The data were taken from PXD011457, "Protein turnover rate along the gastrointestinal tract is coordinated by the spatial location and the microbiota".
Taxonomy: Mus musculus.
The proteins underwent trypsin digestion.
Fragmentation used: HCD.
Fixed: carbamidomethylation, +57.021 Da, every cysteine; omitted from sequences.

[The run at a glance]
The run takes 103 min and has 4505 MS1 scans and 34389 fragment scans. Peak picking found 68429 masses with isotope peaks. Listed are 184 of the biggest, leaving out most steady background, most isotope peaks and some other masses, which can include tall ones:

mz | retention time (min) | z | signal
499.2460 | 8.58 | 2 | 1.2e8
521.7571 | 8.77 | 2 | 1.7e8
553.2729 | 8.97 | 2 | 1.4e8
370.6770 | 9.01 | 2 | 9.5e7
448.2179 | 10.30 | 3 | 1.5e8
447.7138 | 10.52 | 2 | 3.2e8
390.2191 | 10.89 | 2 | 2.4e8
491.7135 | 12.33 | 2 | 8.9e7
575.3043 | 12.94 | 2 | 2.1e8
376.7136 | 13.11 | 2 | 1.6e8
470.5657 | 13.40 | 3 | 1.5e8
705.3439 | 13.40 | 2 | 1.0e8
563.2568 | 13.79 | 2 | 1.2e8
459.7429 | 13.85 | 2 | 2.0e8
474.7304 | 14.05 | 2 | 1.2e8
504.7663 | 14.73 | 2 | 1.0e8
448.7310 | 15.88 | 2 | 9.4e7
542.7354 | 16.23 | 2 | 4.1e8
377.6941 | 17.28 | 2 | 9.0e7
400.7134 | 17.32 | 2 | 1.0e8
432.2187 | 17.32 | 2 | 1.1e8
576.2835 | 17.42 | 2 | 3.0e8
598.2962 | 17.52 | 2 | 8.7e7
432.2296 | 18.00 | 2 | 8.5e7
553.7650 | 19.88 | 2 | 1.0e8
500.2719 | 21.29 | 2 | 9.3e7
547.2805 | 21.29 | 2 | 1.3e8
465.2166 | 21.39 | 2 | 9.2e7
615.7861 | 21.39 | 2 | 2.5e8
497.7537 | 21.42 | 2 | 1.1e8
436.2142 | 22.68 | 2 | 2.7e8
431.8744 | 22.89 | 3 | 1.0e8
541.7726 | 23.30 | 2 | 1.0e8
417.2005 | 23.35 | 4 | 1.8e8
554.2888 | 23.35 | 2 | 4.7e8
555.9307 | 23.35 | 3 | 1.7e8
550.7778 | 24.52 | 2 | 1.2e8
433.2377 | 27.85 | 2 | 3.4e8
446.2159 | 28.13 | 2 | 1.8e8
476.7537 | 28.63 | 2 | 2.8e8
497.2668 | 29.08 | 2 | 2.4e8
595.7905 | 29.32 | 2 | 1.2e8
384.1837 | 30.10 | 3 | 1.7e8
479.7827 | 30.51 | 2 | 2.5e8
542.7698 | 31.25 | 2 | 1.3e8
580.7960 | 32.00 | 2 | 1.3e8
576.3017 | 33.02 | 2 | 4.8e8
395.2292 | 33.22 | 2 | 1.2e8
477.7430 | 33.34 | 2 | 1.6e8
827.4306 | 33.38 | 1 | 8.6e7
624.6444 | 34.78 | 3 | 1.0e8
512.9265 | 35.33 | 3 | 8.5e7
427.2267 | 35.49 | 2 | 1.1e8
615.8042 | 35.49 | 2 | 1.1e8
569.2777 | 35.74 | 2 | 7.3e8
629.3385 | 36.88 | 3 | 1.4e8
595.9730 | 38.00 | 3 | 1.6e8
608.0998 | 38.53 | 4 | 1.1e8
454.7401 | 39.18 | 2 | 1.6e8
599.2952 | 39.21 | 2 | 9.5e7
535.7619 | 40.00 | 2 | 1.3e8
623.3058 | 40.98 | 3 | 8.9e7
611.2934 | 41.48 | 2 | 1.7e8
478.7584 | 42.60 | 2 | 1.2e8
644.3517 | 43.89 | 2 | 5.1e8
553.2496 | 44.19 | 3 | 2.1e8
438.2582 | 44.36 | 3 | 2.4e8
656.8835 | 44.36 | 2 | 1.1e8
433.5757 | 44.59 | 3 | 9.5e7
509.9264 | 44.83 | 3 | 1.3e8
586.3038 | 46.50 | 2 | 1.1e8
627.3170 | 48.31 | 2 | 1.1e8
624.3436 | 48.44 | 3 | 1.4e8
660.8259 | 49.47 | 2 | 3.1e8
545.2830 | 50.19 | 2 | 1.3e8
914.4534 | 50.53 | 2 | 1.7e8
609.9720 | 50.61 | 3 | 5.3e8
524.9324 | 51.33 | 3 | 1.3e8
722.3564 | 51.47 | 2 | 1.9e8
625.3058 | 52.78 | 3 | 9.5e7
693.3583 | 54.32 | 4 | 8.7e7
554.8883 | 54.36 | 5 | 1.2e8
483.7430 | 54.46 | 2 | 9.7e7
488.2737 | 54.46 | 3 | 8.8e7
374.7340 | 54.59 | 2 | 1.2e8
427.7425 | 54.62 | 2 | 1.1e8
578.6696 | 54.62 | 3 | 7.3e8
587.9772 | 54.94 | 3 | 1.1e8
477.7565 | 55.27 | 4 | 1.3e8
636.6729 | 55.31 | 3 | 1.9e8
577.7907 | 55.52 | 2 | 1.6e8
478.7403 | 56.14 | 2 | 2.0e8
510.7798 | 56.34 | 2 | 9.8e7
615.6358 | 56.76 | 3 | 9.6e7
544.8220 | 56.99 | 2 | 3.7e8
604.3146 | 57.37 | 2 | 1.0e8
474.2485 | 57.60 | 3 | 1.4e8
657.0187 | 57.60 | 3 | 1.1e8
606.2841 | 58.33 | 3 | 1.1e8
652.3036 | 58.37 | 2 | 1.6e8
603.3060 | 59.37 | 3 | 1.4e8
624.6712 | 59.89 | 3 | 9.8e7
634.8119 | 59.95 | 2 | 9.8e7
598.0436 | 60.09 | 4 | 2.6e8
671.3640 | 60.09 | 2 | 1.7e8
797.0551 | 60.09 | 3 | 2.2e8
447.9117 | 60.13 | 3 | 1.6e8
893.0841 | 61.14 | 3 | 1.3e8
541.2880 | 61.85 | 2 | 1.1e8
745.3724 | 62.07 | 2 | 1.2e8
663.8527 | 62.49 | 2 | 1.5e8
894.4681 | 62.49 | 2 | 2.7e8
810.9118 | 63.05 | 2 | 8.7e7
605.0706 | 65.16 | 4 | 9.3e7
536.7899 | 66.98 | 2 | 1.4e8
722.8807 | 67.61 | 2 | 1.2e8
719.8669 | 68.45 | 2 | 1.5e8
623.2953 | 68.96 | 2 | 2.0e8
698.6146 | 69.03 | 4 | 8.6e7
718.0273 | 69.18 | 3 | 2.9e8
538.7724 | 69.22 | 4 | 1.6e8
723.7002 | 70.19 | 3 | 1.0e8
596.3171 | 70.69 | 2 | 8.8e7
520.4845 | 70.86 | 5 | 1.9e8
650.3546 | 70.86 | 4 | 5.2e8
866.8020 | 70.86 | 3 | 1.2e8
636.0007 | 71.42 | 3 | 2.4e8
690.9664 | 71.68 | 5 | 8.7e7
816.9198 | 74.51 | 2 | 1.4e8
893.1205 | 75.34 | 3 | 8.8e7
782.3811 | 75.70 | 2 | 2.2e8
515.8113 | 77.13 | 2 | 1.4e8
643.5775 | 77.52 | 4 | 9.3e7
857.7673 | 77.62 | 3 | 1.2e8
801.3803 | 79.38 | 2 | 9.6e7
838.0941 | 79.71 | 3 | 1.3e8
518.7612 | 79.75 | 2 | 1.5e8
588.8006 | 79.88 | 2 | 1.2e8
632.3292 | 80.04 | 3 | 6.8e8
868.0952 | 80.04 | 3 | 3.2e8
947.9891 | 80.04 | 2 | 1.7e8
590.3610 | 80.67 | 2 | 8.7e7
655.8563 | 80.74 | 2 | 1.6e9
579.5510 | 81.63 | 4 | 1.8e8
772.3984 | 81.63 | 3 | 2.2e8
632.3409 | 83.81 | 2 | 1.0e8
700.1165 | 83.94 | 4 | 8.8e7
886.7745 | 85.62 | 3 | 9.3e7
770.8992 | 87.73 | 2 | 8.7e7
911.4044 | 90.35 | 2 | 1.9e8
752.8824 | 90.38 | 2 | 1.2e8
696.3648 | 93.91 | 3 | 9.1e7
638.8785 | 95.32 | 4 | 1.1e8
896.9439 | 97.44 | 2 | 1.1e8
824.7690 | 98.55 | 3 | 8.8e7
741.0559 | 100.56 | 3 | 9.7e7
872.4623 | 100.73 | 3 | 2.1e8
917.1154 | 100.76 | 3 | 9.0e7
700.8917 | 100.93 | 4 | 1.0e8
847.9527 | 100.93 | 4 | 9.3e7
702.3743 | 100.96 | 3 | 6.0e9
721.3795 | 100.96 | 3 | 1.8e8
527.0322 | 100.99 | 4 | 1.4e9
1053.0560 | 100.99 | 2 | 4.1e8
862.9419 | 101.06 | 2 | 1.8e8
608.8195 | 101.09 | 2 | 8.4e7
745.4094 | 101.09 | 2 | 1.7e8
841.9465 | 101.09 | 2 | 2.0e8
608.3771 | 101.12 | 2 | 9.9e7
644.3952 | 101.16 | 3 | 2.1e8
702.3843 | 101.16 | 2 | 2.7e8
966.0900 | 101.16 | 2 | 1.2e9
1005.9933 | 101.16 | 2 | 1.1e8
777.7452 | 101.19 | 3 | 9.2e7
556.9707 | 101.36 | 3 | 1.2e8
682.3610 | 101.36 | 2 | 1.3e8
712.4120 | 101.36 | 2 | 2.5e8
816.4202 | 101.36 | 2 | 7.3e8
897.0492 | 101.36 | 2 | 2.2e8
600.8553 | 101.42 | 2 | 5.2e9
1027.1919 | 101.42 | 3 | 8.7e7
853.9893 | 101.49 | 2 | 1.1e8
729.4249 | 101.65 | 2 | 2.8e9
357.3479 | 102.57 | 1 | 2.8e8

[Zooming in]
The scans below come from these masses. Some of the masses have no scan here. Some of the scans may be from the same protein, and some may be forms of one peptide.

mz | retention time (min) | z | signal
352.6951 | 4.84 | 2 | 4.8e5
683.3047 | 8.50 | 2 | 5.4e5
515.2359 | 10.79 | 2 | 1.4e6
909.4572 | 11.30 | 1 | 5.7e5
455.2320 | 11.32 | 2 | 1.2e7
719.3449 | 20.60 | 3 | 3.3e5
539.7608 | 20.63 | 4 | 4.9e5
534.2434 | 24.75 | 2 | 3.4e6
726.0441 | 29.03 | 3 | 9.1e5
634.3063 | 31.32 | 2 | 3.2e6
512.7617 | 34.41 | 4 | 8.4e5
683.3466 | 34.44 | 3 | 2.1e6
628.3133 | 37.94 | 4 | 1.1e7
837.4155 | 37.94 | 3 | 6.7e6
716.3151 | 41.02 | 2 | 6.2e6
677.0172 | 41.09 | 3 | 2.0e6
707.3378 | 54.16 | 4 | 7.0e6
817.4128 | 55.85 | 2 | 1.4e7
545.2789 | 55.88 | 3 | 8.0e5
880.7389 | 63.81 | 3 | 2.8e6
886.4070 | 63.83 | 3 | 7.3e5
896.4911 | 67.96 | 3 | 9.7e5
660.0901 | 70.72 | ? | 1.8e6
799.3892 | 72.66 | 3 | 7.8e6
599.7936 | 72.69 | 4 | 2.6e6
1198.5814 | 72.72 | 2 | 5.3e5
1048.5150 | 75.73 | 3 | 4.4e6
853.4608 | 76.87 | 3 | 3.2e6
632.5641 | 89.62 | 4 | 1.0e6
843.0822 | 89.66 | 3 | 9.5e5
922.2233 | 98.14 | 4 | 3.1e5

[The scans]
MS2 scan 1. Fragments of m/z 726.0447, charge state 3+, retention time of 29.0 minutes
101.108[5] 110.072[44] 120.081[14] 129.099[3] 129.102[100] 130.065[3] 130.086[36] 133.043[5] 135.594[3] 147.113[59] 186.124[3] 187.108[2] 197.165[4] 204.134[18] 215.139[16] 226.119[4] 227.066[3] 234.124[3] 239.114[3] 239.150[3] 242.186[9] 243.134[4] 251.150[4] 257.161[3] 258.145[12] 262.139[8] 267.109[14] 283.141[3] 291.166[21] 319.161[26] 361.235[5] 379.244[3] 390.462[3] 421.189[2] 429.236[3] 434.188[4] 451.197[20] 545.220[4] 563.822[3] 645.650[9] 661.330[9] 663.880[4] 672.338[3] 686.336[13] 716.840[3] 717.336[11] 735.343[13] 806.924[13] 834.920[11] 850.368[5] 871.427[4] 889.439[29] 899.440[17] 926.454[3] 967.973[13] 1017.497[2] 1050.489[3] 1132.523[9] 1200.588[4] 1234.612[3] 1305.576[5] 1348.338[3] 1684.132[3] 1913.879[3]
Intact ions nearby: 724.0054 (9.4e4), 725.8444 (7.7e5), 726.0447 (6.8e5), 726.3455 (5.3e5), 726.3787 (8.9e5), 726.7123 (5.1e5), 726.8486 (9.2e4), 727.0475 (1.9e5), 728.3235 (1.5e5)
Identified fragments: 147.113: y1 +K, 204.134: y2 +G, 291.166: y3 +S, 451.197: y4 +C, 735.343: y7 +GNI, 850.368: y8 +D, 1050.489: y10 +TV, 834.920: y15 2+, 899.440: y16 2+ +E, 967.973: y17 2+ +H, 645.650: y17 3+, 242.186: b2 +KL, 379.244: b3 +H, 563.822: b9 2+, 663.880: b11 2+ +TV, 806.924: b14 2+ +DGN, 129.102: y1-H2O, 130.086: y1-NH3, 186.124: y2-H2O, 187.108: y2-NH3, 717.336: y7-H2O, 361.235: b3-H2O, 101.108: a1, 215.139: internal-IT, 239.114: internal-HE-CO, 251.150: internal-LH, 267.109: internal-HE, 429.236: internal-ITVD, 110.072: immonium H, 133.043: immonium C(cam)
Call: KLHEYSRVITVDGNICSGK, 0.99
From: NADH dehydrogenase [ubiquinone] 1 alpha subcomplex subunit 10, mitochondrial (Ndufa10, Q99LC3)
Further peaks fit a co-eluting peptide: EIFRDLDQDGDK, charge 2, m/z 725.85; its peaks: 243.134: b2, 262.139: y2, 319.161: y3, 434.188: y4, 661.330: b5, 889.439: b7, 1017.497: b8, 1132.523: b9

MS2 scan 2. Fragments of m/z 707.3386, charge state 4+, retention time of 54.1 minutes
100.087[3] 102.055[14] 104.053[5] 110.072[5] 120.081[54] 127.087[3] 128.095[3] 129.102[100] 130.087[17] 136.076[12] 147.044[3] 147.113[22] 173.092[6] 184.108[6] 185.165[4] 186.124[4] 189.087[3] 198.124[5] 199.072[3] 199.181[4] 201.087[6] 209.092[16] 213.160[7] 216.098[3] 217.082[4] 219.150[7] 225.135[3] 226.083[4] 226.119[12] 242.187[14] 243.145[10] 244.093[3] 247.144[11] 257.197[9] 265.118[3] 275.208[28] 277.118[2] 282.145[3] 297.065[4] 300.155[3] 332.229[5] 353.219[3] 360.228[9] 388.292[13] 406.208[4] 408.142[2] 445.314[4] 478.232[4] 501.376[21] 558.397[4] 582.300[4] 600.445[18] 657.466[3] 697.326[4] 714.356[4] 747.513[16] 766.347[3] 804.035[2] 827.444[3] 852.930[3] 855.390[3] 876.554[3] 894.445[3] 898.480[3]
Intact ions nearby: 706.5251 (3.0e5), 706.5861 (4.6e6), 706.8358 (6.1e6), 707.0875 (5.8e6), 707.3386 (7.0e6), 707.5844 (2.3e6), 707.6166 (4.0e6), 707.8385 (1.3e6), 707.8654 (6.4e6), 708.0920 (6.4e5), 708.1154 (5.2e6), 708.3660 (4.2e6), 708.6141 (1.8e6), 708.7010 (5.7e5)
Identified fragments: 147.113: y1 +K, 478.232: y4 +AME, 714.356: y6 +HV, 827.444: y7 +L, 898.480: y8 +A, 201.087: b2 +EA, 300.155: b3 +V, 129.102: y1-H2O, 130.087: y1-NH3, 282.145: b3-H2O, 102.055: a1, 173.092: a2, 104.053: immonium M, 110.072: immonium H
Call: EAVVPRNVDDSASEESNQALHVAMEK selected as M+1, 0.55; or EAVVPRN[Deamidated]VDDSASEESNQALHVAMEK, 0.15; or EAVVPRNVDDSASEESN[Deamidated]QALHVAMEK, 0.15
The extra dalton could be deamidation or an isotope peak.
From: Golgin subfamily A member 2 (Golga2, Q921M4)

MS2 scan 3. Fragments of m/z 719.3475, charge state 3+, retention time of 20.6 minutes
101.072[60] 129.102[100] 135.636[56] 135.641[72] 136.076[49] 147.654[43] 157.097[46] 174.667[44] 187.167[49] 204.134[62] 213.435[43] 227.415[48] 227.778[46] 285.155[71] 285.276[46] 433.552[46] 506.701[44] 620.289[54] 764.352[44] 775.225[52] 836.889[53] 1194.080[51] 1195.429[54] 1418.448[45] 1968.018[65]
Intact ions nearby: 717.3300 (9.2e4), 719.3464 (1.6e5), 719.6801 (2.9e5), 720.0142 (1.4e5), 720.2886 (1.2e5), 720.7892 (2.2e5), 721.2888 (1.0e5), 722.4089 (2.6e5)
Identified fragments: 204.134: y2 +GK, 620.289: y6, 836.889: y15 2+, 157.097: b2 +VG, 285.155: b3 +Q, 129.102: a2, 101.072: immonium Q
Call: VGQAQDILRTDSHDGETEGK, 0.90
From: Docking protein 1 (Dok1, P97465)

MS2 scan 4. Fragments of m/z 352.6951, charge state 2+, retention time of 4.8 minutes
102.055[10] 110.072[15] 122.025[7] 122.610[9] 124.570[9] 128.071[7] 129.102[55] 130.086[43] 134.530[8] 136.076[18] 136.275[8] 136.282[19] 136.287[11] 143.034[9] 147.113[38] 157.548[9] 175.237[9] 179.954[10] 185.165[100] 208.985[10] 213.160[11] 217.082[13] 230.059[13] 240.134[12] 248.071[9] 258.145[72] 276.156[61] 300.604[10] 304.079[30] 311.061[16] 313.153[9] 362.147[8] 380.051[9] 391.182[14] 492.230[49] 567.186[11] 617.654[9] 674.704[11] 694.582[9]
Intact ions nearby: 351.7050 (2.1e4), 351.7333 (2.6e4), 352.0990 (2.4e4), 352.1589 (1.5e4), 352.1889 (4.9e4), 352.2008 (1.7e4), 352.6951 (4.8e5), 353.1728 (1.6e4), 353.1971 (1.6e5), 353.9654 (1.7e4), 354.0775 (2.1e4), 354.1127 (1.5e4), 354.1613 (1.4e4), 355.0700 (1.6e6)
Identified fragments: nothing assigned
Call: unassigned

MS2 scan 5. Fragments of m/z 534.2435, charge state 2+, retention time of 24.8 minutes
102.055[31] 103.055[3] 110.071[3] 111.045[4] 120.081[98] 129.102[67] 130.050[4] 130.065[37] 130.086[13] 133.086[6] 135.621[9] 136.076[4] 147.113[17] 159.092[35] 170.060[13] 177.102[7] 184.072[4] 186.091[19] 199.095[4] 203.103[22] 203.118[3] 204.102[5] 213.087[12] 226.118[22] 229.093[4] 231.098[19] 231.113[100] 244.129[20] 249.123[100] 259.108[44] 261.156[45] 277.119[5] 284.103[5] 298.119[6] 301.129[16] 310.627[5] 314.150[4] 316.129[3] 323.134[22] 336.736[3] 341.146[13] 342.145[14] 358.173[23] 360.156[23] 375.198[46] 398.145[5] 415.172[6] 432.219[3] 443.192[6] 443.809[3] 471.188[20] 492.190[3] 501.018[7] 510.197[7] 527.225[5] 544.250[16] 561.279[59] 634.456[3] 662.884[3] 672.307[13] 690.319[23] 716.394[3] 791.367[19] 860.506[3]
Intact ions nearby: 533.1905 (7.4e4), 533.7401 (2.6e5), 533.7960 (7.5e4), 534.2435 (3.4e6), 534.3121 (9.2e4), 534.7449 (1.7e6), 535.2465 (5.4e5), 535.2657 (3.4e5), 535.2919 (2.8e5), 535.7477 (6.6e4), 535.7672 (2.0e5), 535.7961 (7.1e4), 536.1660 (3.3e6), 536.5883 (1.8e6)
Identified fragments: 147.113: y1 +K, 261.156: y2 +N, 375.198: y3 +N, 561.279: y4 +W, 690.319: y5 +E, 791.367: y6 +T, 277.119: b2 +EF, 129.102: y1-H2O, 130.086: y1-NH3, 244.129: y2-NH3, 358.173: y3-NH3, 544.250: y4-NH3, 672.307: y5-H2O, 259.108: b2-H2O, 360.156: b3-H2O, 102.055: a1, 249.123: a2, 203.103: internal-TE-CO, 213.087: internal-TE-H2O, 229.093: internal-NN, 231.098: internal-TE, 298.119: internal-EW-H2O, 301.129: internal-WN, 316.129: internal-EW, 415.172: internal-WNN, 120.081: immonium F, 159.092: immonium W
Call: EFTEWNNK, 0.99
From: Phospholipid-transporting ATPase IC (Atp8b1, Q148W0)

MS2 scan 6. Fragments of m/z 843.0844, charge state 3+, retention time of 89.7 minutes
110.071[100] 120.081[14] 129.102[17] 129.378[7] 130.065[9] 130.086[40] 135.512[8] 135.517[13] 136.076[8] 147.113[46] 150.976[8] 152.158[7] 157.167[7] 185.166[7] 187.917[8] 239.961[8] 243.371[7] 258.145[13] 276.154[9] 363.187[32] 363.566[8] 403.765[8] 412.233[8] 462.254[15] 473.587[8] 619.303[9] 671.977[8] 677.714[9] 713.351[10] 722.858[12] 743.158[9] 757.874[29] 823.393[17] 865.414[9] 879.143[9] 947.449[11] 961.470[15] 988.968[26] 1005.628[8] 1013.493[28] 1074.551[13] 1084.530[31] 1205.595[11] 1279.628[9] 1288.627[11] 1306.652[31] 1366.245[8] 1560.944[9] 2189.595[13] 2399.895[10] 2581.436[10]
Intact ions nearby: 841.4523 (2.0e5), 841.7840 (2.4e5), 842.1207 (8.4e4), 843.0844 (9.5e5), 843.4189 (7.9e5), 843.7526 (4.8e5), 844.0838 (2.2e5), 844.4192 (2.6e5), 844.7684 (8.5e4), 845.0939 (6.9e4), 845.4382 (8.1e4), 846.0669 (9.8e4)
Identified fragments: 147.113: y1 +K, 276.154: y2 +E, 363.187: y3 +S, 462.254: y4 +V, 1013.493: y9, 1084.530: y10 +A, 961.470: b9, 1074.551: b10 +L, 1205.595: b11 +M, 1306.652: b12 +T, 757.874: b14 2+ +HA, 823.393: b15 2+ +M, 947.449: b17 2+ +TF, 129.102: y1-H2O, 130.086: y1-NH3, 258.145: y2-H2O, 1288.627: b12-H2O, 713.351: b13-H2O 2+, 988.968: b18-H2O 2+, 110.071: immonium H, 120.081: immonium F
Call: AERLAFGESLMTHAMTFTAVSEK, 0.99
From: Bleomycin hydrolase (Blmh, Q8R016)

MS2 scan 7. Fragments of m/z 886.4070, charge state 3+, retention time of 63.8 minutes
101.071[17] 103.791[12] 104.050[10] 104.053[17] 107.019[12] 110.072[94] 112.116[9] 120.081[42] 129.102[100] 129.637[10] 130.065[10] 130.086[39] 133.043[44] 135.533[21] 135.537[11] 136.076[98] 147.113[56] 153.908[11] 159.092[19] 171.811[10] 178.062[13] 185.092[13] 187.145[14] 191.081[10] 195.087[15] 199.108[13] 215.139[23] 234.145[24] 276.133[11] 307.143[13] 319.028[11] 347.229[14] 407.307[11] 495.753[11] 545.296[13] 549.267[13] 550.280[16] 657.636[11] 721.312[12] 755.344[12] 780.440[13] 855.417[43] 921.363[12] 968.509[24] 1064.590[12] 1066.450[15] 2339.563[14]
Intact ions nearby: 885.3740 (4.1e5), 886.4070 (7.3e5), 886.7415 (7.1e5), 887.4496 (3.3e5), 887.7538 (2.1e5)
Identified fragments: 147.113: y1 +K, 234.145: y2 +S, 347.229: y3 +L, 855.417: y8, 968.509: y9 +I, 1066.450: b9, 129.102: y1-H2O, 130.086: y1-NH3, 101.071: immonium Q, 104.053: immonium M, 133.043: immonium C(cam), 136.076: immonium Y, 159.092: immonium W
Call: YWCRQGASGM[Oxidation]CTTLISSNGYLSK selected as M+1, 0.90
From: Polymeric immunoglobulin receptor (Pigr, O70570)

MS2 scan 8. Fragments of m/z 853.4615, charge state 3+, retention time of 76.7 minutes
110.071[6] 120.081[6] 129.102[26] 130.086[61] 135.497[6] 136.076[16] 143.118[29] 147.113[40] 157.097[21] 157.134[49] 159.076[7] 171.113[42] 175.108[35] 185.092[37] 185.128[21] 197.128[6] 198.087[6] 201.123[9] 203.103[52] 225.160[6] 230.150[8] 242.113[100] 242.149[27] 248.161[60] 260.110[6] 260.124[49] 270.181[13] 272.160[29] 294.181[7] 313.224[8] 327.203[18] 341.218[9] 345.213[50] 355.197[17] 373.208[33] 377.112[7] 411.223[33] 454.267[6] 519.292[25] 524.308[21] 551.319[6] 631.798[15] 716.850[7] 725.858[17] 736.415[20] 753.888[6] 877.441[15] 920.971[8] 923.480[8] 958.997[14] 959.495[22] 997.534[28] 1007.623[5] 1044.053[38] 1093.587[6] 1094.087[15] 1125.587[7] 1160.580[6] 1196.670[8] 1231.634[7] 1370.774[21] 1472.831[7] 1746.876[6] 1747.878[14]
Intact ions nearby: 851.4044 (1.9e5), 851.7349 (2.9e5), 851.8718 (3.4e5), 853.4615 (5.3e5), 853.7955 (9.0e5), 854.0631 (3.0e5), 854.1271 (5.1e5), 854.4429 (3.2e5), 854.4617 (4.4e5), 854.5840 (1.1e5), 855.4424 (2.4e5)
Identified fragments: 147.113: y1 +K, 248.161: y2 +T, 411.223: y3 +Y, 524.308: y4 +L, 1007.623: y8, 1370.774: y11 +PHE, 736.415: y12 2+ +T, 1746.876: y14 +CD, 923.480: y15 2+ +V, 958.997: y16 2+ +A, 1044.053: y18 2+ +GL, 1093.587: y19 2+ +V, 203.103: b2 +TT, 260.124: b3 +G, 373.208: b4 +L, 129.102: y1-H2O, 130.086: y1-NH3, 230.150: y2-H2O, 185.092: b2-H2O, 242.113: b3-H2O, 355.197: b4-H2O, 454.267: b5-H2O, 175.108: a2, 345.213: a4, 143.118: internal-GL-CO, 157.097: internal-VG, 157.134: internal-LA-CO, 159.076: internal-TG, 171.113: internal-GL, 185.128: internal-LA, 242.149: internal-GLA, 270.181: internal-GLV, 272.160: internal-TGL, 327.203: internal-GLVG, 341.218: internal-VGLA, 377.112: internal-CDT, 110.071: immonium H, 136.076: immonium Y, 959.495: y16 2+ isotope, 1094.087: y19 2+ isotope
Call: TTGLVGLAVCDTPHERLTILYTK, 0.99
From: NADH dehydrogenase [ubiquinone] 1 alpha subcomplex subunit 5 (Ndufa5, Q9CPP6)

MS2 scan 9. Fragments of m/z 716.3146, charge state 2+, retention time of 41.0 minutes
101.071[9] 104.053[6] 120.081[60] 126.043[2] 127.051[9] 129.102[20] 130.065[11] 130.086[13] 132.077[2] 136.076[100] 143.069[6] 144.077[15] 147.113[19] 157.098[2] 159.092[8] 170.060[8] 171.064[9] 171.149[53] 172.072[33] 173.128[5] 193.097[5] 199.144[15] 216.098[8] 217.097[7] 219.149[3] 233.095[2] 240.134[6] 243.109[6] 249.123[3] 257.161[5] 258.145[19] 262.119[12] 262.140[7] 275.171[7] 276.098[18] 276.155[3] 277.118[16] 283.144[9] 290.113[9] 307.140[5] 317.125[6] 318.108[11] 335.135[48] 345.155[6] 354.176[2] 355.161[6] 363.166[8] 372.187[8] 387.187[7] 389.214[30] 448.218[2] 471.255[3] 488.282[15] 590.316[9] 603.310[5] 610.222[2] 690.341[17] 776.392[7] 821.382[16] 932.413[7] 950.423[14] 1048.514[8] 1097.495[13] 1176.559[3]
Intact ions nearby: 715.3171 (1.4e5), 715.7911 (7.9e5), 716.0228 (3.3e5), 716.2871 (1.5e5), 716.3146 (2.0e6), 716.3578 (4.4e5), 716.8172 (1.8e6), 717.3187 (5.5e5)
Identified fragments: 147.113: y1 +K, 275.171: y2 +Q, 389.214: y3 +N, 488.282: y4 +V, 603.310: y5 +D, 690.341: y6 +S, 821.382: y7 +M, 950.423: y8 +E, 1097.495: y9 +F, 172.072: b2 +NG, 335.135: b3 +Y, 129.102: y1-H2O, 130.086: y1-NH3, 257.161: y2-H2O, 258.145: y2-NH3, 372.187: y3-NH3, 471.255: y4-NH3, 932.413: y8-H2O, 317.125: b3-H2O, 318.108: b3-NH3, 144.077: a2, 307.140: a3, 243.109: internal-NQ, 249.123: internal-FE-CO, 277.118: internal-FE, 101.071: immonium Q, 104.053: immonium M, 120.081: immonium F, 136.076: immonium Y
Call: NGYFEMSDVNQK, 0.99
From: Alpha-1,3-mannosyl-glycoprotein 4-beta-N-acetylglucosaminyltransferase C (Mgat4c, Q9D306)

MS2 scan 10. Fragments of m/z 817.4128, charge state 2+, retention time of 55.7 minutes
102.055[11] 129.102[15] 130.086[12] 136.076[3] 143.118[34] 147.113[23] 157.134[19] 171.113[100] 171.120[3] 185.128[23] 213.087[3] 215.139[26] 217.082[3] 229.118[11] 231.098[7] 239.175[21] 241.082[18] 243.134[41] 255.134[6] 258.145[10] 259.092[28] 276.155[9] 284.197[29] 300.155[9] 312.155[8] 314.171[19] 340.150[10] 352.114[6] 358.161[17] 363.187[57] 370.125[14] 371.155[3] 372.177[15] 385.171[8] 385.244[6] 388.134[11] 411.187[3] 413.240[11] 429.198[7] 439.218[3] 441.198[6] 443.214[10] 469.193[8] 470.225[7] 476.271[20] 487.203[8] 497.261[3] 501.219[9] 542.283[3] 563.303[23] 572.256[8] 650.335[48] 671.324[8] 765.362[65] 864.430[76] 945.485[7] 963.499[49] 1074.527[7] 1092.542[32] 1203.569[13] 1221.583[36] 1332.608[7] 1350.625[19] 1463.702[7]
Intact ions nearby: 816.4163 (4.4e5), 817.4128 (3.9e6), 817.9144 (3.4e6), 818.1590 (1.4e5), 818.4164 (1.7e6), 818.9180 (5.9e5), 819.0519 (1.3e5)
Identified fragments: 147.113: y1 +K, 276.155: y2 +E, 363.187: y3 +S, 476.271: y4 +I, 563.303: y5 +S, 650.335: y6 +S, 765.362: y7 +D, 864.430: y8 +V, 963.499: y9 +V, 1092.542: y10 +E, 1221.583: y11 +E, 1350.625: y12 +E, 1463.702: y13 +L, 171.113: b2 +VA, 284.197: b3 +L, 413.240: b4 +E, 542.283: b5 +E, 671.324: b6 +E, 129.102: y1-H2O, 130.086: y1-NH3, 258.145: y2-H2O, 945.485: y9-H2O, 1074.527: y10-H2O, 1203.569: y11-H2O, 1332.608: y12-H2O, 143.118: a2, 385.244: a4, 157.134: internal-AL-CO, 185.128: internal-AL, 215.139: internal-LE-CO, 217.082: internal-SE, 229.118: internal-EV, 231.098: internal-EE-CO, 241.082: internal-EE-H2O, 243.134: internal-LE, 259.092: internal-EE, 314.171: internal-ALE, 340.150: internal-EEV-H2O, 358.161: internal-EEV, 370.125: internal-EEE-H2O, 372.177: internal-LEE, 388.134: internal-EEE, 443.214: internal-ALEE, 487.203: internal-EEEV, 501.219: internal-LEEE, 102.055: immonium E
Call: VALEEEVVDSSISEK, 0.99
From: Polymeric immunoglobulin receptor (Pigr, O70570)

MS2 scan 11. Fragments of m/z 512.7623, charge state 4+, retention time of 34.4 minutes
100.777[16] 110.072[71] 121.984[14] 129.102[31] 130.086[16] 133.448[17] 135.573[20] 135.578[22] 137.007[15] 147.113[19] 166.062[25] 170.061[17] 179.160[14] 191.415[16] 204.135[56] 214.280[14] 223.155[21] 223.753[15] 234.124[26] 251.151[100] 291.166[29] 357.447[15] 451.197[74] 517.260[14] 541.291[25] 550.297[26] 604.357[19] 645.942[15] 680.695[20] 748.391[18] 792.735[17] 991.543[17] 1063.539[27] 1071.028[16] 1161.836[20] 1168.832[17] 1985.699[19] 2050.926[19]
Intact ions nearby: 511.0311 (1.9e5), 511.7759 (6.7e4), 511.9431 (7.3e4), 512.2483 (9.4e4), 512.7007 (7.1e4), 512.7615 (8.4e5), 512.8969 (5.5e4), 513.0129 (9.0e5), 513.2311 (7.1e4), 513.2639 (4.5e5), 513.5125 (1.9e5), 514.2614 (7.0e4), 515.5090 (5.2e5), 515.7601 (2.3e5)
Compared with scan 1, the neutral mass is about 128.09 Da lighter. Recurring here: scan 1's y1, y2, y3 and y4. Shifted by that mass: scan 1's b3 to 251.151 (b2 here).
Identified fragments: 147.113: y1 +K, 204.135: y2 +G, 291.166: y3 +S, 451.197: y4 +C, 251.151: b2 +LH, 550.297: b9 2+, 129.102: y1-H2O, 130.086: y1-NH3, 541.291: b9-H2O 2+, 223.155: a2, 110.072: immonium H
Call: LHEYSRVITVDGNICSGK, 0.90
From: NADH dehydrogenase [ubiquinone] 1 alpha subcomplex subunit 10, mitochondrial (Ndufa10, Q99LC3)

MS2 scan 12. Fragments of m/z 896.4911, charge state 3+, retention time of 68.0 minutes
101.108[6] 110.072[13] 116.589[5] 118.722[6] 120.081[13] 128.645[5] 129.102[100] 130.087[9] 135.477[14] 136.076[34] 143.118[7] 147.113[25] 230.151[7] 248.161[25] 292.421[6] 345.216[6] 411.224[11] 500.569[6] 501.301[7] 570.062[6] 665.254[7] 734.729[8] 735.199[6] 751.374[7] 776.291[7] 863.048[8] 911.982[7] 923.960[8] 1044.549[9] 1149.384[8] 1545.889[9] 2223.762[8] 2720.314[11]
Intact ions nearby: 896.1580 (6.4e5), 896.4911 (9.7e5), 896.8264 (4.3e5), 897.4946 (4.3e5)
Identified fragments: 147.113: y1 +K, 248.161: y2 +T, 411.224: y3 +Y, 230.151: b2 +KT, 501.301: b5 +TGL, 129.102: y1-H2O, 130.087: y1-NH3, 101.108: a1, 110.072: immonium H, 136.076: immonium Y
Call: KTTGLVGLAVCDTPHERLTILYTK selected as M+1, 0.60
From: NADH dehydrogenase [ubiquinone] 1 alpha subcomplex subunit 5 (Ndufa5, Q9CPP6), if the peptide is right

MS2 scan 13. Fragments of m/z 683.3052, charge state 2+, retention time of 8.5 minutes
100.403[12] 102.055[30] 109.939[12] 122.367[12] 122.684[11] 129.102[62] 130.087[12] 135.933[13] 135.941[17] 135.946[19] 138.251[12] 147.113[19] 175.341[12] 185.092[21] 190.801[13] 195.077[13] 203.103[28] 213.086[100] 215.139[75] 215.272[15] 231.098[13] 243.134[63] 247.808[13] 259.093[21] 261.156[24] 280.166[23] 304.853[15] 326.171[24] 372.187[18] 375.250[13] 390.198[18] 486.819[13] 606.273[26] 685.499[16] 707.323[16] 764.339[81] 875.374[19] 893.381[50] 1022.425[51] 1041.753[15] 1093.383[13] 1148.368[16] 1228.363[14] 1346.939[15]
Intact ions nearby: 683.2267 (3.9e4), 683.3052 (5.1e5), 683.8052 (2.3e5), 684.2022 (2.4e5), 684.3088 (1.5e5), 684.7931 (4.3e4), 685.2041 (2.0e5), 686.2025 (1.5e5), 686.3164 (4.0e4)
Identified fragments: 147.113: y1 +K, 261.156: y2 +N, 390.198: y3 +E, 606.273: y5 +SE, 707.323: y6 +T, 764.339: y7 +G, 893.381: y8 +E, 1022.425: y9 +E, 231.098: b2 +ET, 129.102: y1-H2O, 130.087: y1-NH3, 372.187: y3-H2O, 875.374: y8-H2O, 213.086: b2-H2O, 326.171: b3-H2O, 102.055: a1, 203.103: a2, 215.139: internal-TL, 243.134: internal-LE, 259.093: internal-EE
Call: ETLEEGTSEENK, 0.99
From: General transcription factor IIIC, polypeptide 3 (Gtf3c3, Q3TMP1)

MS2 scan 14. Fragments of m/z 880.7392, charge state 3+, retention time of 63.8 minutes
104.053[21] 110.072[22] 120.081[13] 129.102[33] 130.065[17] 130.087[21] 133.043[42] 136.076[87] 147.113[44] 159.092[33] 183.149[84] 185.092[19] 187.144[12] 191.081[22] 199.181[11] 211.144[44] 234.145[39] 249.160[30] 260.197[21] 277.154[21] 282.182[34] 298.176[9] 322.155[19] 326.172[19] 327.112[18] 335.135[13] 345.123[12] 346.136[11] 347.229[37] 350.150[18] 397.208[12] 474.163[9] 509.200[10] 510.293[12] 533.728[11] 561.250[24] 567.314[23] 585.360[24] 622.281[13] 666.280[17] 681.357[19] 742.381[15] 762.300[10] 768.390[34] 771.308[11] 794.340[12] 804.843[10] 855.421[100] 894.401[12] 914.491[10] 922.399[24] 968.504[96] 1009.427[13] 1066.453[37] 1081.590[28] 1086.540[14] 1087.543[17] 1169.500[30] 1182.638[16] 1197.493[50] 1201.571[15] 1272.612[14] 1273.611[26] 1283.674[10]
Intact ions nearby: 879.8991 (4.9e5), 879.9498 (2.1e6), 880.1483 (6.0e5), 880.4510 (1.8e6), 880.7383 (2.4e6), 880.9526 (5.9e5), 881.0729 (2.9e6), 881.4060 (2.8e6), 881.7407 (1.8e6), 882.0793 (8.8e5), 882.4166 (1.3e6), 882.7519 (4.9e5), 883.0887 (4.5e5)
Identified fragments: 147.113: y1 +K, 234.145: y2 +S, 347.229: y3 +L, 510.293: y4 +Y, 567.314: y5 +G, 681.357: y6 +N, 768.390: y7 +S, 855.421: y8 +S, 968.504: y9 +I, 1081.590: y10 +L, 1182.638: y11 +T, 1283.674: y12 +T, 350.150: b2 +YW, 666.280: b4 +CR, 794.340: b5 +Q, 922.399: b7 +GA, 1009.427: b8 +S, 1066.453: b9 +G, 533.728: b9 2+, 1197.493: b10 +M, 129.102: y1-H2O, 130.087: y1-NH3, 771.308: b13-H2O 2+, 322.155: a2, 894.401: a7, 1169.500: a10, 249.160: internal-YL-CO, 277.154: internal-YL, 335.135: internal-NGY, 346.136: internal-SSNG, 104.053: immonium M, 133.043: immonium C(cam), 136.076: immonium Y, 159.092: immonium W
Call: YWCRQGASGMCTTLISSNGYLSK, 0.99
From: Polymeric immunoglobulin receptor (Pigr, O70570)

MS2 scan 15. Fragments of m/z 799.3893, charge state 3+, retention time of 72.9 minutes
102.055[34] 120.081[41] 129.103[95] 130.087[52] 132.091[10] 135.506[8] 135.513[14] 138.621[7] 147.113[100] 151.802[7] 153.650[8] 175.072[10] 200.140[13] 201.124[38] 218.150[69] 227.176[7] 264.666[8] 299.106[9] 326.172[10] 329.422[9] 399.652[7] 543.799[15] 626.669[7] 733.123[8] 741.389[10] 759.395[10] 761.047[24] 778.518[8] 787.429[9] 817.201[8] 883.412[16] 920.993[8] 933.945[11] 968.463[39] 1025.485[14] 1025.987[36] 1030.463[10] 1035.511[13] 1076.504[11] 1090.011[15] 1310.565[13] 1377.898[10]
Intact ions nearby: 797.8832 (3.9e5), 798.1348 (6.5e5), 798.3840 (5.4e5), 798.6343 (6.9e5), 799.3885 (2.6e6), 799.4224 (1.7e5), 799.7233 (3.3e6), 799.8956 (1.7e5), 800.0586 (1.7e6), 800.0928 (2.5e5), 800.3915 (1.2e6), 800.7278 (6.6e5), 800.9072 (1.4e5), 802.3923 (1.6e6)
Identified fragments: 147.113: y1 +K, 218.150: y2 +A, 543.799: y10 2+, 761.047: y20 3+, 759.395: b7, 1035.511: b9 +FE, 1310.565: b11 +CD, 883.412: b15 2+, 968.463: b17 2+ +VA, 1025.485: b18 2+ +N, 1090.011: b19 2+ +E, 129.103: y1-H2O, 130.087: y1-NH3, 200.140: y2-H2O, 741.389: b7-H2O, 201.124: a2, 175.072: internal-SS, 102.055: immonium E, 120.081: immonium F
Call: DLRSSVTFECDLGREVANEAK, 0.90
From: Polymeric immunoglobulin receptor (Pigr, O70570)

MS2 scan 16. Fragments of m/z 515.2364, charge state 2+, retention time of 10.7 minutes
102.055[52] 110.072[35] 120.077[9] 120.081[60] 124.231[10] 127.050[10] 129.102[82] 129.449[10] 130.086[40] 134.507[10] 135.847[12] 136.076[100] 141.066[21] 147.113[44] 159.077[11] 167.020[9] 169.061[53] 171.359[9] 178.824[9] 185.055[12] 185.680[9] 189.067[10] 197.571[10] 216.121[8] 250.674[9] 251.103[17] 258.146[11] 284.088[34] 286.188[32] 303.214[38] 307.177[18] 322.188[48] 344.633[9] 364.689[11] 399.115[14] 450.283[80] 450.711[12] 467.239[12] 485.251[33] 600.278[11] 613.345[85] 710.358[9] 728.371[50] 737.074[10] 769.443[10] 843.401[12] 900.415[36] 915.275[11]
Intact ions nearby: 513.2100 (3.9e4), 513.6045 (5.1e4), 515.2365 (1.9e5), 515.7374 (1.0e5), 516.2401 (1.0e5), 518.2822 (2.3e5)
Identified fragments: 147.113: y1 +K, 303.214: y2 +R, 450.283: y3 +F, 613.345: y4 +Y, 307.177: y4 2+, 728.371: y5 +D, 364.689: y5 2+, 843.401: y6 +D, 900.415: y7 +G, 450.711: y7 2+, 129.102: y1-H2O, 130.086: y1-NH3, 286.188: y2-NH3, 710.358: y5-H2O, 169.061: b2-H2O, 284.088: b3-H2O, 399.115: b4-H2O, 102.055: a1, 159.077: a2, 467.239: internal-YFR, 120.081: immonium F, 136.076: immonium Y
Call: EGDDYFRK, 0.99
From: Rhophilin-2 (Rhpn2, Q8BWR8)

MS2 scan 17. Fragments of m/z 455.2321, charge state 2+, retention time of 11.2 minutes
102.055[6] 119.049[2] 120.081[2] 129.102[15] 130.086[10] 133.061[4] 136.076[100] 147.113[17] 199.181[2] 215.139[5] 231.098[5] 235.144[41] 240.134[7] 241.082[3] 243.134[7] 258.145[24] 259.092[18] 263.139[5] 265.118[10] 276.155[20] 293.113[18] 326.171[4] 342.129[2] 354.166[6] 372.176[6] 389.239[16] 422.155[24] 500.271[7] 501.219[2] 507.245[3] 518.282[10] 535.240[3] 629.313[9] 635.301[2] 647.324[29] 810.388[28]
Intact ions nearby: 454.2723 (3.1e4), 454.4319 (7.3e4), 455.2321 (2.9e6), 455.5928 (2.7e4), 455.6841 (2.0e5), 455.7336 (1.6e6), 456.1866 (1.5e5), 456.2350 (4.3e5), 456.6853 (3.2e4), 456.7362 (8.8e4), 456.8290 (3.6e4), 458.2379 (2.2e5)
Identified fragments: 147.113: y1 +K, 276.155: y2 +E, 389.239: y3 +I, 518.282: y4 +E, 647.324: y5 +E, 810.388: y6 +Y, 263.139: b2 +VY, 129.102: y1-H2O, 130.086: y1-NH3, 258.145: y2-H2O, 500.271: y4-H2O, 629.313: y5-H2O, 235.144: a2, 215.139: internal-EI-CO, 231.098: internal-EE-CO, 241.082: internal-EE-H2O, 243.134: internal-EI, 259.092: internal-EE, 265.118: internal-YE-CO, 293.113: internal-YE, 354.166: internal-EEI-H2O, 372.176: internal-EEI, 422.155: internal-YEE, 501.219: internal-EEIE, 535.240: internal-YEEI, 102.055: immonium E, 136.076: immonium Y
Call: VYEEIEK, 0.99
From: Phospholipid-transporting ATPase IC (Atp8b1, Q148W0)

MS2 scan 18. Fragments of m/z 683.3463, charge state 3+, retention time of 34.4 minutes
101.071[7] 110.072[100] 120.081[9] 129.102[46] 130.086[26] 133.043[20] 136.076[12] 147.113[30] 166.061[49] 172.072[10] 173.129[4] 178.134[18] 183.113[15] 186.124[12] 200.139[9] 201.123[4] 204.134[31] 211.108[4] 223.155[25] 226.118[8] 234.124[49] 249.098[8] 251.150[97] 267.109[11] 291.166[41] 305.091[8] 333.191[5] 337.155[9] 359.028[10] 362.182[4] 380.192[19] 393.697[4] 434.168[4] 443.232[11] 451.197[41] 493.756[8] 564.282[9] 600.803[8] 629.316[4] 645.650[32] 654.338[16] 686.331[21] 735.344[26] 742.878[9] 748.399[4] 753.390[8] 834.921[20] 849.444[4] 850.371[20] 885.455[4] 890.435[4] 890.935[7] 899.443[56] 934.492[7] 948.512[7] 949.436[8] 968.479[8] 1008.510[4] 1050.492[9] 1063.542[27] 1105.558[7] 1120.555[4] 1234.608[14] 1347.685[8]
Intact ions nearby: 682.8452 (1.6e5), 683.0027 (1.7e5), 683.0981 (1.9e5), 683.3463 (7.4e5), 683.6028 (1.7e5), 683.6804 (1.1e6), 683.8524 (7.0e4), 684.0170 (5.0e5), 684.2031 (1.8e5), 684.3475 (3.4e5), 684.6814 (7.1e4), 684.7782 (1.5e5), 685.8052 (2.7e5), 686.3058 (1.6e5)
Same neutral mass as scan 11, in a different charge state and at about the same time. The peaks in common include scan 11's b2, y1, y2, y3 and y4.
Identified fragments: 147.113: y1 +K, 204.134: y2 +G, 291.166: y3 +S, 451.197: y4 +C, 564.282: y5 +I, 735.344: y7 +GN, 850.371: y8 +D, 949.436: y9 +V, 1050.492: y10 +T, 753.390: y14 2+, 834.921: y15 2+ +Y, 899.443: y16 2+ +E, 645.650: y17 3+ +H, 251.150: b2 +LH, 380.192: b3 +E, 393.697: b6 2+ +YSR, 885.455: b7 +V, 443.232: b7 2+, 742.878: b13 2+, 129.102: y1-H2O, 130.086: y1-NH3, 186.124: y2-H2O, 434.168: y4-NH3, 890.435: y16-H2O 2+, 890.935: y16-NH3 2+, 362.182: b3-H2O, 223.155: a2, 172.072: internal-GN, 173.129: internal-TV-CO, 183.113: internal-TV-H2O, 201.123: internal-TV, 249.098: internal-HE-H2O, 267.109: internal-HE, 305.091: internal-CSG, 110.072: immonium H, 133.043: immonium C(cam), 136.076: immonium Y
Call: LHEYSRVITVDGNICSGK, 0.99
From: NADH dehydrogenase [ubiquinone] 1 alpha subcomplex subunit 10, mitochondrial (Ndufa10, Q99LC3)

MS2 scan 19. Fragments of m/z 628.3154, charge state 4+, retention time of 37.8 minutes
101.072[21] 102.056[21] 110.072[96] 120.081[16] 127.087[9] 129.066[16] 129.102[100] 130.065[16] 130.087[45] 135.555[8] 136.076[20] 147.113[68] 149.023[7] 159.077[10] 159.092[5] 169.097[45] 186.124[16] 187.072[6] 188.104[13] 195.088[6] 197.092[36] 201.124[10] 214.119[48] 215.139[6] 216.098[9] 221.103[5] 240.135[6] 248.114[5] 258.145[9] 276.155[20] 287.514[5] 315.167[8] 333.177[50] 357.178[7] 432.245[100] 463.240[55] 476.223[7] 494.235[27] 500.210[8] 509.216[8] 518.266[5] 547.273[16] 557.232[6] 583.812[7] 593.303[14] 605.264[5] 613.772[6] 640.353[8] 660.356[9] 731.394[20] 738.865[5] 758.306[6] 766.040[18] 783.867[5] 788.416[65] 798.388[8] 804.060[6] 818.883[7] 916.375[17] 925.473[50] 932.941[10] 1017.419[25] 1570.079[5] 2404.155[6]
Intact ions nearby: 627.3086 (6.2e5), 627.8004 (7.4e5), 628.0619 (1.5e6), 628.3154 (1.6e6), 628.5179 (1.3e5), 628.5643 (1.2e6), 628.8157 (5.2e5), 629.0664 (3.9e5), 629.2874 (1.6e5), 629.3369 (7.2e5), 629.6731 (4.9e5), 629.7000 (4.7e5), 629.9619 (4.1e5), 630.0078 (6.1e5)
Identified fragments: 147.113: y1 +K, 276.155: y2 +E, 333.177: y3 +G, 432.245: y4 +V, 547.273: y5 +D, 660.356: y6 +L, 731.394: y7 +A, 788.416: y8 +G, 925.473: y9 +H, 463.240: y9 2+, 583.812: y11 2+ +LQ, 640.353: y12 2+ +I, 766.040: y21 3+, 804.060: y22 3+ +N, 214.119: b2 +VN, 315.167: b3 +T, 129.102: y1-H2O, 130.087: y1-NH3, 258.145: y2-H2O, 518.266: y10-H2O 2+, 197.092: b2-NH3, 186.124: a2, 129.066: internal-GA, 159.077: internal-TG, 187.072: internal-GE, 188.104: internal-NT-CO, 195.088: internal-HG, 216.098: internal-NT, 357.178: internal-GALD, 101.072: immonium Q, 102.056: immonium E, 110.072: immonium H
Call: VNTGTEDRQNDILQHGALDVGEK selected as M+1, 0.98
From: Alpha-1,3-mannosyl-glycoprotein 4-beta-N-acetylglucosaminyltransferase C (Mgat4c, Q9D306)

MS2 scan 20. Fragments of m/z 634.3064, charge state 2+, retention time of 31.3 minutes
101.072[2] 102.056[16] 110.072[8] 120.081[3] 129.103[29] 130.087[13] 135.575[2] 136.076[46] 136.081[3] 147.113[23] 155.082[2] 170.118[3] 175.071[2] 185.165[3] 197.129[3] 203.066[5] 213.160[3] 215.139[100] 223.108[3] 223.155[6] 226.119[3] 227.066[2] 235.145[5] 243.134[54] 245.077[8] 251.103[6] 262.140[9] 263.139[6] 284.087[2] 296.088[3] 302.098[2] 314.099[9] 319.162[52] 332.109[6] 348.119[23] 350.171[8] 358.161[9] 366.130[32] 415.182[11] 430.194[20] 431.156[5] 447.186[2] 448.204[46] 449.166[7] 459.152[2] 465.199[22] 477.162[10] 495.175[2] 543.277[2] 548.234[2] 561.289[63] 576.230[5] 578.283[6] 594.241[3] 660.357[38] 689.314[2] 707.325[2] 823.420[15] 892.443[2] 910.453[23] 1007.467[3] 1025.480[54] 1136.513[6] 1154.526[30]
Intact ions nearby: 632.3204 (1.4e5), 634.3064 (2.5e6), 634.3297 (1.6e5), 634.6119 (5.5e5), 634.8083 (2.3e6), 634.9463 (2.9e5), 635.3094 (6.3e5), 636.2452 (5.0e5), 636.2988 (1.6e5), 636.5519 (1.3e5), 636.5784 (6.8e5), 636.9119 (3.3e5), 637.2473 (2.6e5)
Identified fragments: 147.113: y1 +K, 262.140: y2 +D, 319.162: y3 +G, 448.204: y4 +E, 561.289: y5 +L, 660.357: y6 +V, 823.420: y7 +Y, 910.453: y8 +S, 1025.480: y9 +D, 1154.526: y10 +E, 243.134: b2 +IE, 358.161: b3 +D, 707.325: b6 +SYV, 129.103: y1-H2O, 130.087: y1-NH3, 430.194: y4-H2O, 543.277: y5-H2O, 892.443: y8-H2O, 1007.467: y9-H2O, 1136.513: y10-H2O, 689.314: b6-H2O, 215.139: a2, 175.071: internal-DS-CO, 185.165: internal-VL-CO, 203.066: internal-DS, 213.160: internal-VL, 223.108: internal-SY-CO, 227.066: internal-ED-H2O, 235.145: internal-YV-CO, 245.077: internal-ED, 251.103: internal-SY, 263.139: internal-YV, 284.087: internal-EGD-H2O, 302.098: internal-EGD, 314.099: internal-EDS-H2O, 332.109: internal-EDS, 348.119: internal-DSY-H2O, 350.171: internal-SYV, 366.130: internal-DSY, 415.182: internal-LEGD, 465.199: internal-DSYV, 495.175: internal-EDSY, 102.056: immonium E, 136.076: immonium Y
Call: IEDSYVLEGDK, 0.99
From: Alpha-1,3-mannosyl-glycoprotein 4-beta-N-acetylglucosaminyltransferase C (Mgat4c, Q9D306)

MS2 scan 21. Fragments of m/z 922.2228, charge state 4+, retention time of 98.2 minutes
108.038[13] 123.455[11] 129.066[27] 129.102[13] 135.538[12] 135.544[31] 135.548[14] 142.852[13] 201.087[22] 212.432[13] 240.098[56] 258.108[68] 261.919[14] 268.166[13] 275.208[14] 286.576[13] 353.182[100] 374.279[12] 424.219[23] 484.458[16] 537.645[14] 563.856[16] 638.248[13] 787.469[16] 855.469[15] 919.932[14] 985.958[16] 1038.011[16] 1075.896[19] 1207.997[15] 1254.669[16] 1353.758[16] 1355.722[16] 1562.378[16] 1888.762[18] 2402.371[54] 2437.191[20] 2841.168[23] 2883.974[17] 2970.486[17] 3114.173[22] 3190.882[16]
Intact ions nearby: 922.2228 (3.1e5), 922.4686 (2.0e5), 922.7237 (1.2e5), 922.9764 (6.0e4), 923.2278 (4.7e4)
Identified fragments: 275.208: y2 +KK, 374.279: y3 +V, 855.469: y7, 1254.669: y11, 1355.722: y12 +T, 258.108: b2 +EQ, 129.102: y1-H2O, 240.098: b2-H2O, 353.182: b3-H2O, 424.219: b4-H2O
Call: EQLAELQNGFVRLTNENMEITSALQSEQHVKK selected as M+1, 0.55
From: Golgin subfamily A member 2 (Golga2, Q921M4), if the peptide is right

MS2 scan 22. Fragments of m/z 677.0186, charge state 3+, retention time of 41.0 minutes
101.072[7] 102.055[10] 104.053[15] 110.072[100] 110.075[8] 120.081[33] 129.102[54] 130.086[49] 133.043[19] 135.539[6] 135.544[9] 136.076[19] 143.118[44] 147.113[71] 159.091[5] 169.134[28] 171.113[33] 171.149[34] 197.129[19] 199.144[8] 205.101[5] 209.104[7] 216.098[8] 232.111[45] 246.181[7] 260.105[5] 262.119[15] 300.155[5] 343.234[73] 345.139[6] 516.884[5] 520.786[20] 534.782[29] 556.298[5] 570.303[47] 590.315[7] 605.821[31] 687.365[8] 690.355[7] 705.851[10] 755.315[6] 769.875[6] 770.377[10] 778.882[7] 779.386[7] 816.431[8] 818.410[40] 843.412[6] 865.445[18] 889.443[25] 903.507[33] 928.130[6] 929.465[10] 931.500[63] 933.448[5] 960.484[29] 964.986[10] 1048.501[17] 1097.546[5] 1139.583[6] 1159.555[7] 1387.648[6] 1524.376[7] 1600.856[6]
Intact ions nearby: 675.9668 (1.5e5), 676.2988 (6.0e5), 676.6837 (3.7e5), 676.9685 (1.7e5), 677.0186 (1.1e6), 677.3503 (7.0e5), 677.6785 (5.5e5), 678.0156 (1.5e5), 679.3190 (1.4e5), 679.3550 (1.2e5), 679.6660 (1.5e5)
Identified fragments: 147.113: y1 +K, 246.181: y2 +V, 343.234: y3 +P, 687.365: y6 +SQE, 889.443: y8 +AM, 960.484: y9 +A, 1097.546: y10 +H, 929.465: y16 2+, 964.986: y17 2+ +A, 171.113: b2 +VA, 300.155: b3 +E, 690.355: b6 +AYR, 818.410: b7 +Q, 931.500: b8 +L, 534.782: b9 2+ +H, 1139.583: b10 +A, 570.303: b10 2+, 605.821: b11 2+ +A, 778.882: b14 2+ +MSQ, 843.412: b15 2+ +E, 129.102: y1-H2O, 130.086: y1-NH3, 705.851: b13-H2O 2+, 769.875: b14-H2O 2+, 770.377: b14-NH3 2+, 143.118: a2, 903.507: a8, 169.134: internal-PV-CO, 197.129: internal-PV, 209.104: internal-HA, 216.098: internal-SQ, 345.139: internal-SQE, 101.072: immonium Q, 102.055: immonium E, 104.053: immonium M, 110.072: immonium H, 136.076: immonium Y, 779.386: b14 2+ isotope
Call: VAEAYRQLHAAMSQEPVK selected as M+1, 0.99
From: Rhophilin-2 (Rhpn2, Q8BWR8)

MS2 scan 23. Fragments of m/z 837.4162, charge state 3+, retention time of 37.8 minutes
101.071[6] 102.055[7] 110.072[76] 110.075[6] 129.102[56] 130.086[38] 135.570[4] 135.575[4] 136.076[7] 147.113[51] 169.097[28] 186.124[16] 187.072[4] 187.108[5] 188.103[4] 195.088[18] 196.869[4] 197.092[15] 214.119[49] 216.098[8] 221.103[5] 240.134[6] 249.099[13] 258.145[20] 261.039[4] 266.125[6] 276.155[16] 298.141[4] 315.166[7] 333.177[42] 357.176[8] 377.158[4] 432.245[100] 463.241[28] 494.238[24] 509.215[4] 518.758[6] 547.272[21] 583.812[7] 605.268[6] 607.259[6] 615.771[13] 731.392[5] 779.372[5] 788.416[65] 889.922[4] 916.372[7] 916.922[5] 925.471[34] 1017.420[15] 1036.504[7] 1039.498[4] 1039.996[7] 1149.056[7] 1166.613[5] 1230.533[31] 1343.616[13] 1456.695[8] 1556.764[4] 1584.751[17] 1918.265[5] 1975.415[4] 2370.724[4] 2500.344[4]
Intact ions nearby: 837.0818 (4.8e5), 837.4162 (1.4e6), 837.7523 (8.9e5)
Identified fragments: 147.113: y1 +K, 276.155: y2 +E, 333.177: y3 +G, 432.245: y4 +V, 547.272: y5 +D, 731.392: y7 +AL, 788.416: y8 +G, 925.471: y9 +H, 463.241: y9 2+, 1166.613: y11 +LQ, 583.812: y11 2+, 214.119: b2 +VN, 315.166: b3 +T, 1230.533: b11, 615.771: b11 2+, 1343.616: b12 +I, 1456.695: b13 +L, 1584.751: b14 +Q, 889.922: b16 2+ +HG, 1039.498: b19 2+ +ALD, 129.102: y1-H2O, 130.086: y1-NH3, 258.145: y2-H2O, 1036.504: y10-NH3, 518.758: y10-NH3 2+, 197.092: b2-NH3, 298.141: b3-NH3, 607.259: b11-NH3 2+, 916.922: b17-NH3 2+, 186.124: a2, 1556.764: a14, 187.072: internal-GE, 188.103: internal-NT-CO, 195.088: internal-HG, 216.098: internal-NT, 266.125: internal-QH, 357.176: internal-GALD, 101.071: immonium Q, 102.055: immonium E, 110.072: immonium H, 1039.996: b19 2+ isotope
Call: VNTGTEDRQNDILQHGALDVGEK selected as M+1, 0.99
From: Alpha-1,3-mannosyl-glycoprotein 4-beta-N-acetylglucosaminyltransferase C (Mgat4c, Q9D306)

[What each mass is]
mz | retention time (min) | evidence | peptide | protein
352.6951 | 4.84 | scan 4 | unknown | -
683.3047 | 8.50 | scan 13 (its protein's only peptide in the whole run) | ETLEEGTSEENK | Gtf3c3 (rests on one peptide)
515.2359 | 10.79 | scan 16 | EGDDYFRK | Rhpn2
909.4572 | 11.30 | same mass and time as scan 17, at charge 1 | VYEEIEK | Atp8b1
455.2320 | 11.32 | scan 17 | VYEEIEK | Atp8b1
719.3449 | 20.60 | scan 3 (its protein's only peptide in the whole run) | VGQAQDILRTDSHDGETEGK | Dok1 (rests on one peptide)
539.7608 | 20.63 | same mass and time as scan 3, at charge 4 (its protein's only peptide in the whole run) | VGQAQDILRTDSHDGETEGK | Dok1 (rests on one peptide)
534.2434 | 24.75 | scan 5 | EFTEWNNK | Atp8b1
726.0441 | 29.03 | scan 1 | KLHEYSRVITVDGNICSGK | Ndufa10
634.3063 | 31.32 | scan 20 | IEDSYVLEGDK | Mgat4c
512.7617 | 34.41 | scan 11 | LHEYSRVITVDGNICSGK | Ndufa10
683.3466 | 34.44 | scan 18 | LHEYSRVITVDGNICSGK | Ndufa10
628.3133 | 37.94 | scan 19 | VNTGTEDRQNDILQHGALDVGEK selected as M+1 | Mgat4c
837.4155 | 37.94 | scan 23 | VNTGTEDRQNDILQHGALDVGEK selected as M+1 | Mgat4c
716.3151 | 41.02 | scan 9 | NGYFEMSDVNQK | Mgat4c
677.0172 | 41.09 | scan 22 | VAEAYRQLHAAMSQEPVK selected as M+1 | Rhpn2
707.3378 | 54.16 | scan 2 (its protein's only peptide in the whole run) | EAVVPRNVDDSASEESNQALHVAMEK selected as M+1 (uncertain) | Golga2 (rests on one peptide)
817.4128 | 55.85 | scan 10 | VALEEEVVDSSISEK | Pigr
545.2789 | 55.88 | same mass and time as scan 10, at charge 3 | VALEEEVVDSSISEK | Pigr
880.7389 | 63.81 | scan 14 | YWCRQGASGMCTTLISSNGYLSK | Pigr
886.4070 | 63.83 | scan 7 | YWCRQGASGM[Oxidation]CTTLISSNGYLSK selected as M+1 | Pigr
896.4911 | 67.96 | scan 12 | KTTGLVGLAVCDTPHERLTILYTK selected as M+1 (uncertain) | Ndufa5, if the peptide is right
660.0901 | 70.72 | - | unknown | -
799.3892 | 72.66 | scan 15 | DLRSSVTFECDLGREVANEAK | Pigr
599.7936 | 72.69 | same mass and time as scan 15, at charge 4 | DLRSSVTFECDLGREVANEAK | Pigr
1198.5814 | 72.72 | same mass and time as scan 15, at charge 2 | DLRSSVTFECDLGREVANEAK | Pigr
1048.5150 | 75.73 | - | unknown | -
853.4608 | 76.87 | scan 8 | TTGLVGLAVCDTPHERLTILYTK | Ndufa5
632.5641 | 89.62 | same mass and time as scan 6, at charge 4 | AERLAFGESLMTHAMTFTAVSEK | Blmh
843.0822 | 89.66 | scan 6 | AERLAFGESLMTHAMTFTAVSEK | Blmh
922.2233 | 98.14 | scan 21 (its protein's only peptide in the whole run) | EQLAELQNGFVRLTNENMEITSALQSEQHVKK selected as M+1 (uncertain) | Golga2, if the peptide is right (rests on one peptide)

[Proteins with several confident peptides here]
- Scans 1, 11 and 18: 2 peptides of NADH dehydrogenase [ubiquinone] 1 alpha subcomplex subunit 10, mitochondrial (Ndufa10, Q99LC3). These scans cover residues 52-70 of its 355 residues.
- Scans 5 and 17: 2 peptides of Phospholipid-transporting ATPase IC (Atp8b1, Q148W0). These scans cover residues 665-672 and 690-696 of its 1251 residues.
- Scans 7, 10, 14 and 15: 3 peptides of Polymeric immunoglobulin receptor (Pigr, O70570). These scans cover residues 54-76, 248-268 and 585-599 of its 771 residues.
- Scans 9, 19, 20 and 23: 3 peptides of Alpha-1,3-mannosyl-glycoprotein 4-beta-N-acetylglucosaminyltransferase C (Mgat4c, Q9D306). These scans cover residues 43-53, 394-416 and 437-448 of its 478 residues.
- Scans 16 and 22: 2 peptides of Rhophilin-2 (Rhpn2, Q8BWR8). These scans cover residues 16-23 and 317-334 of its 686 residues.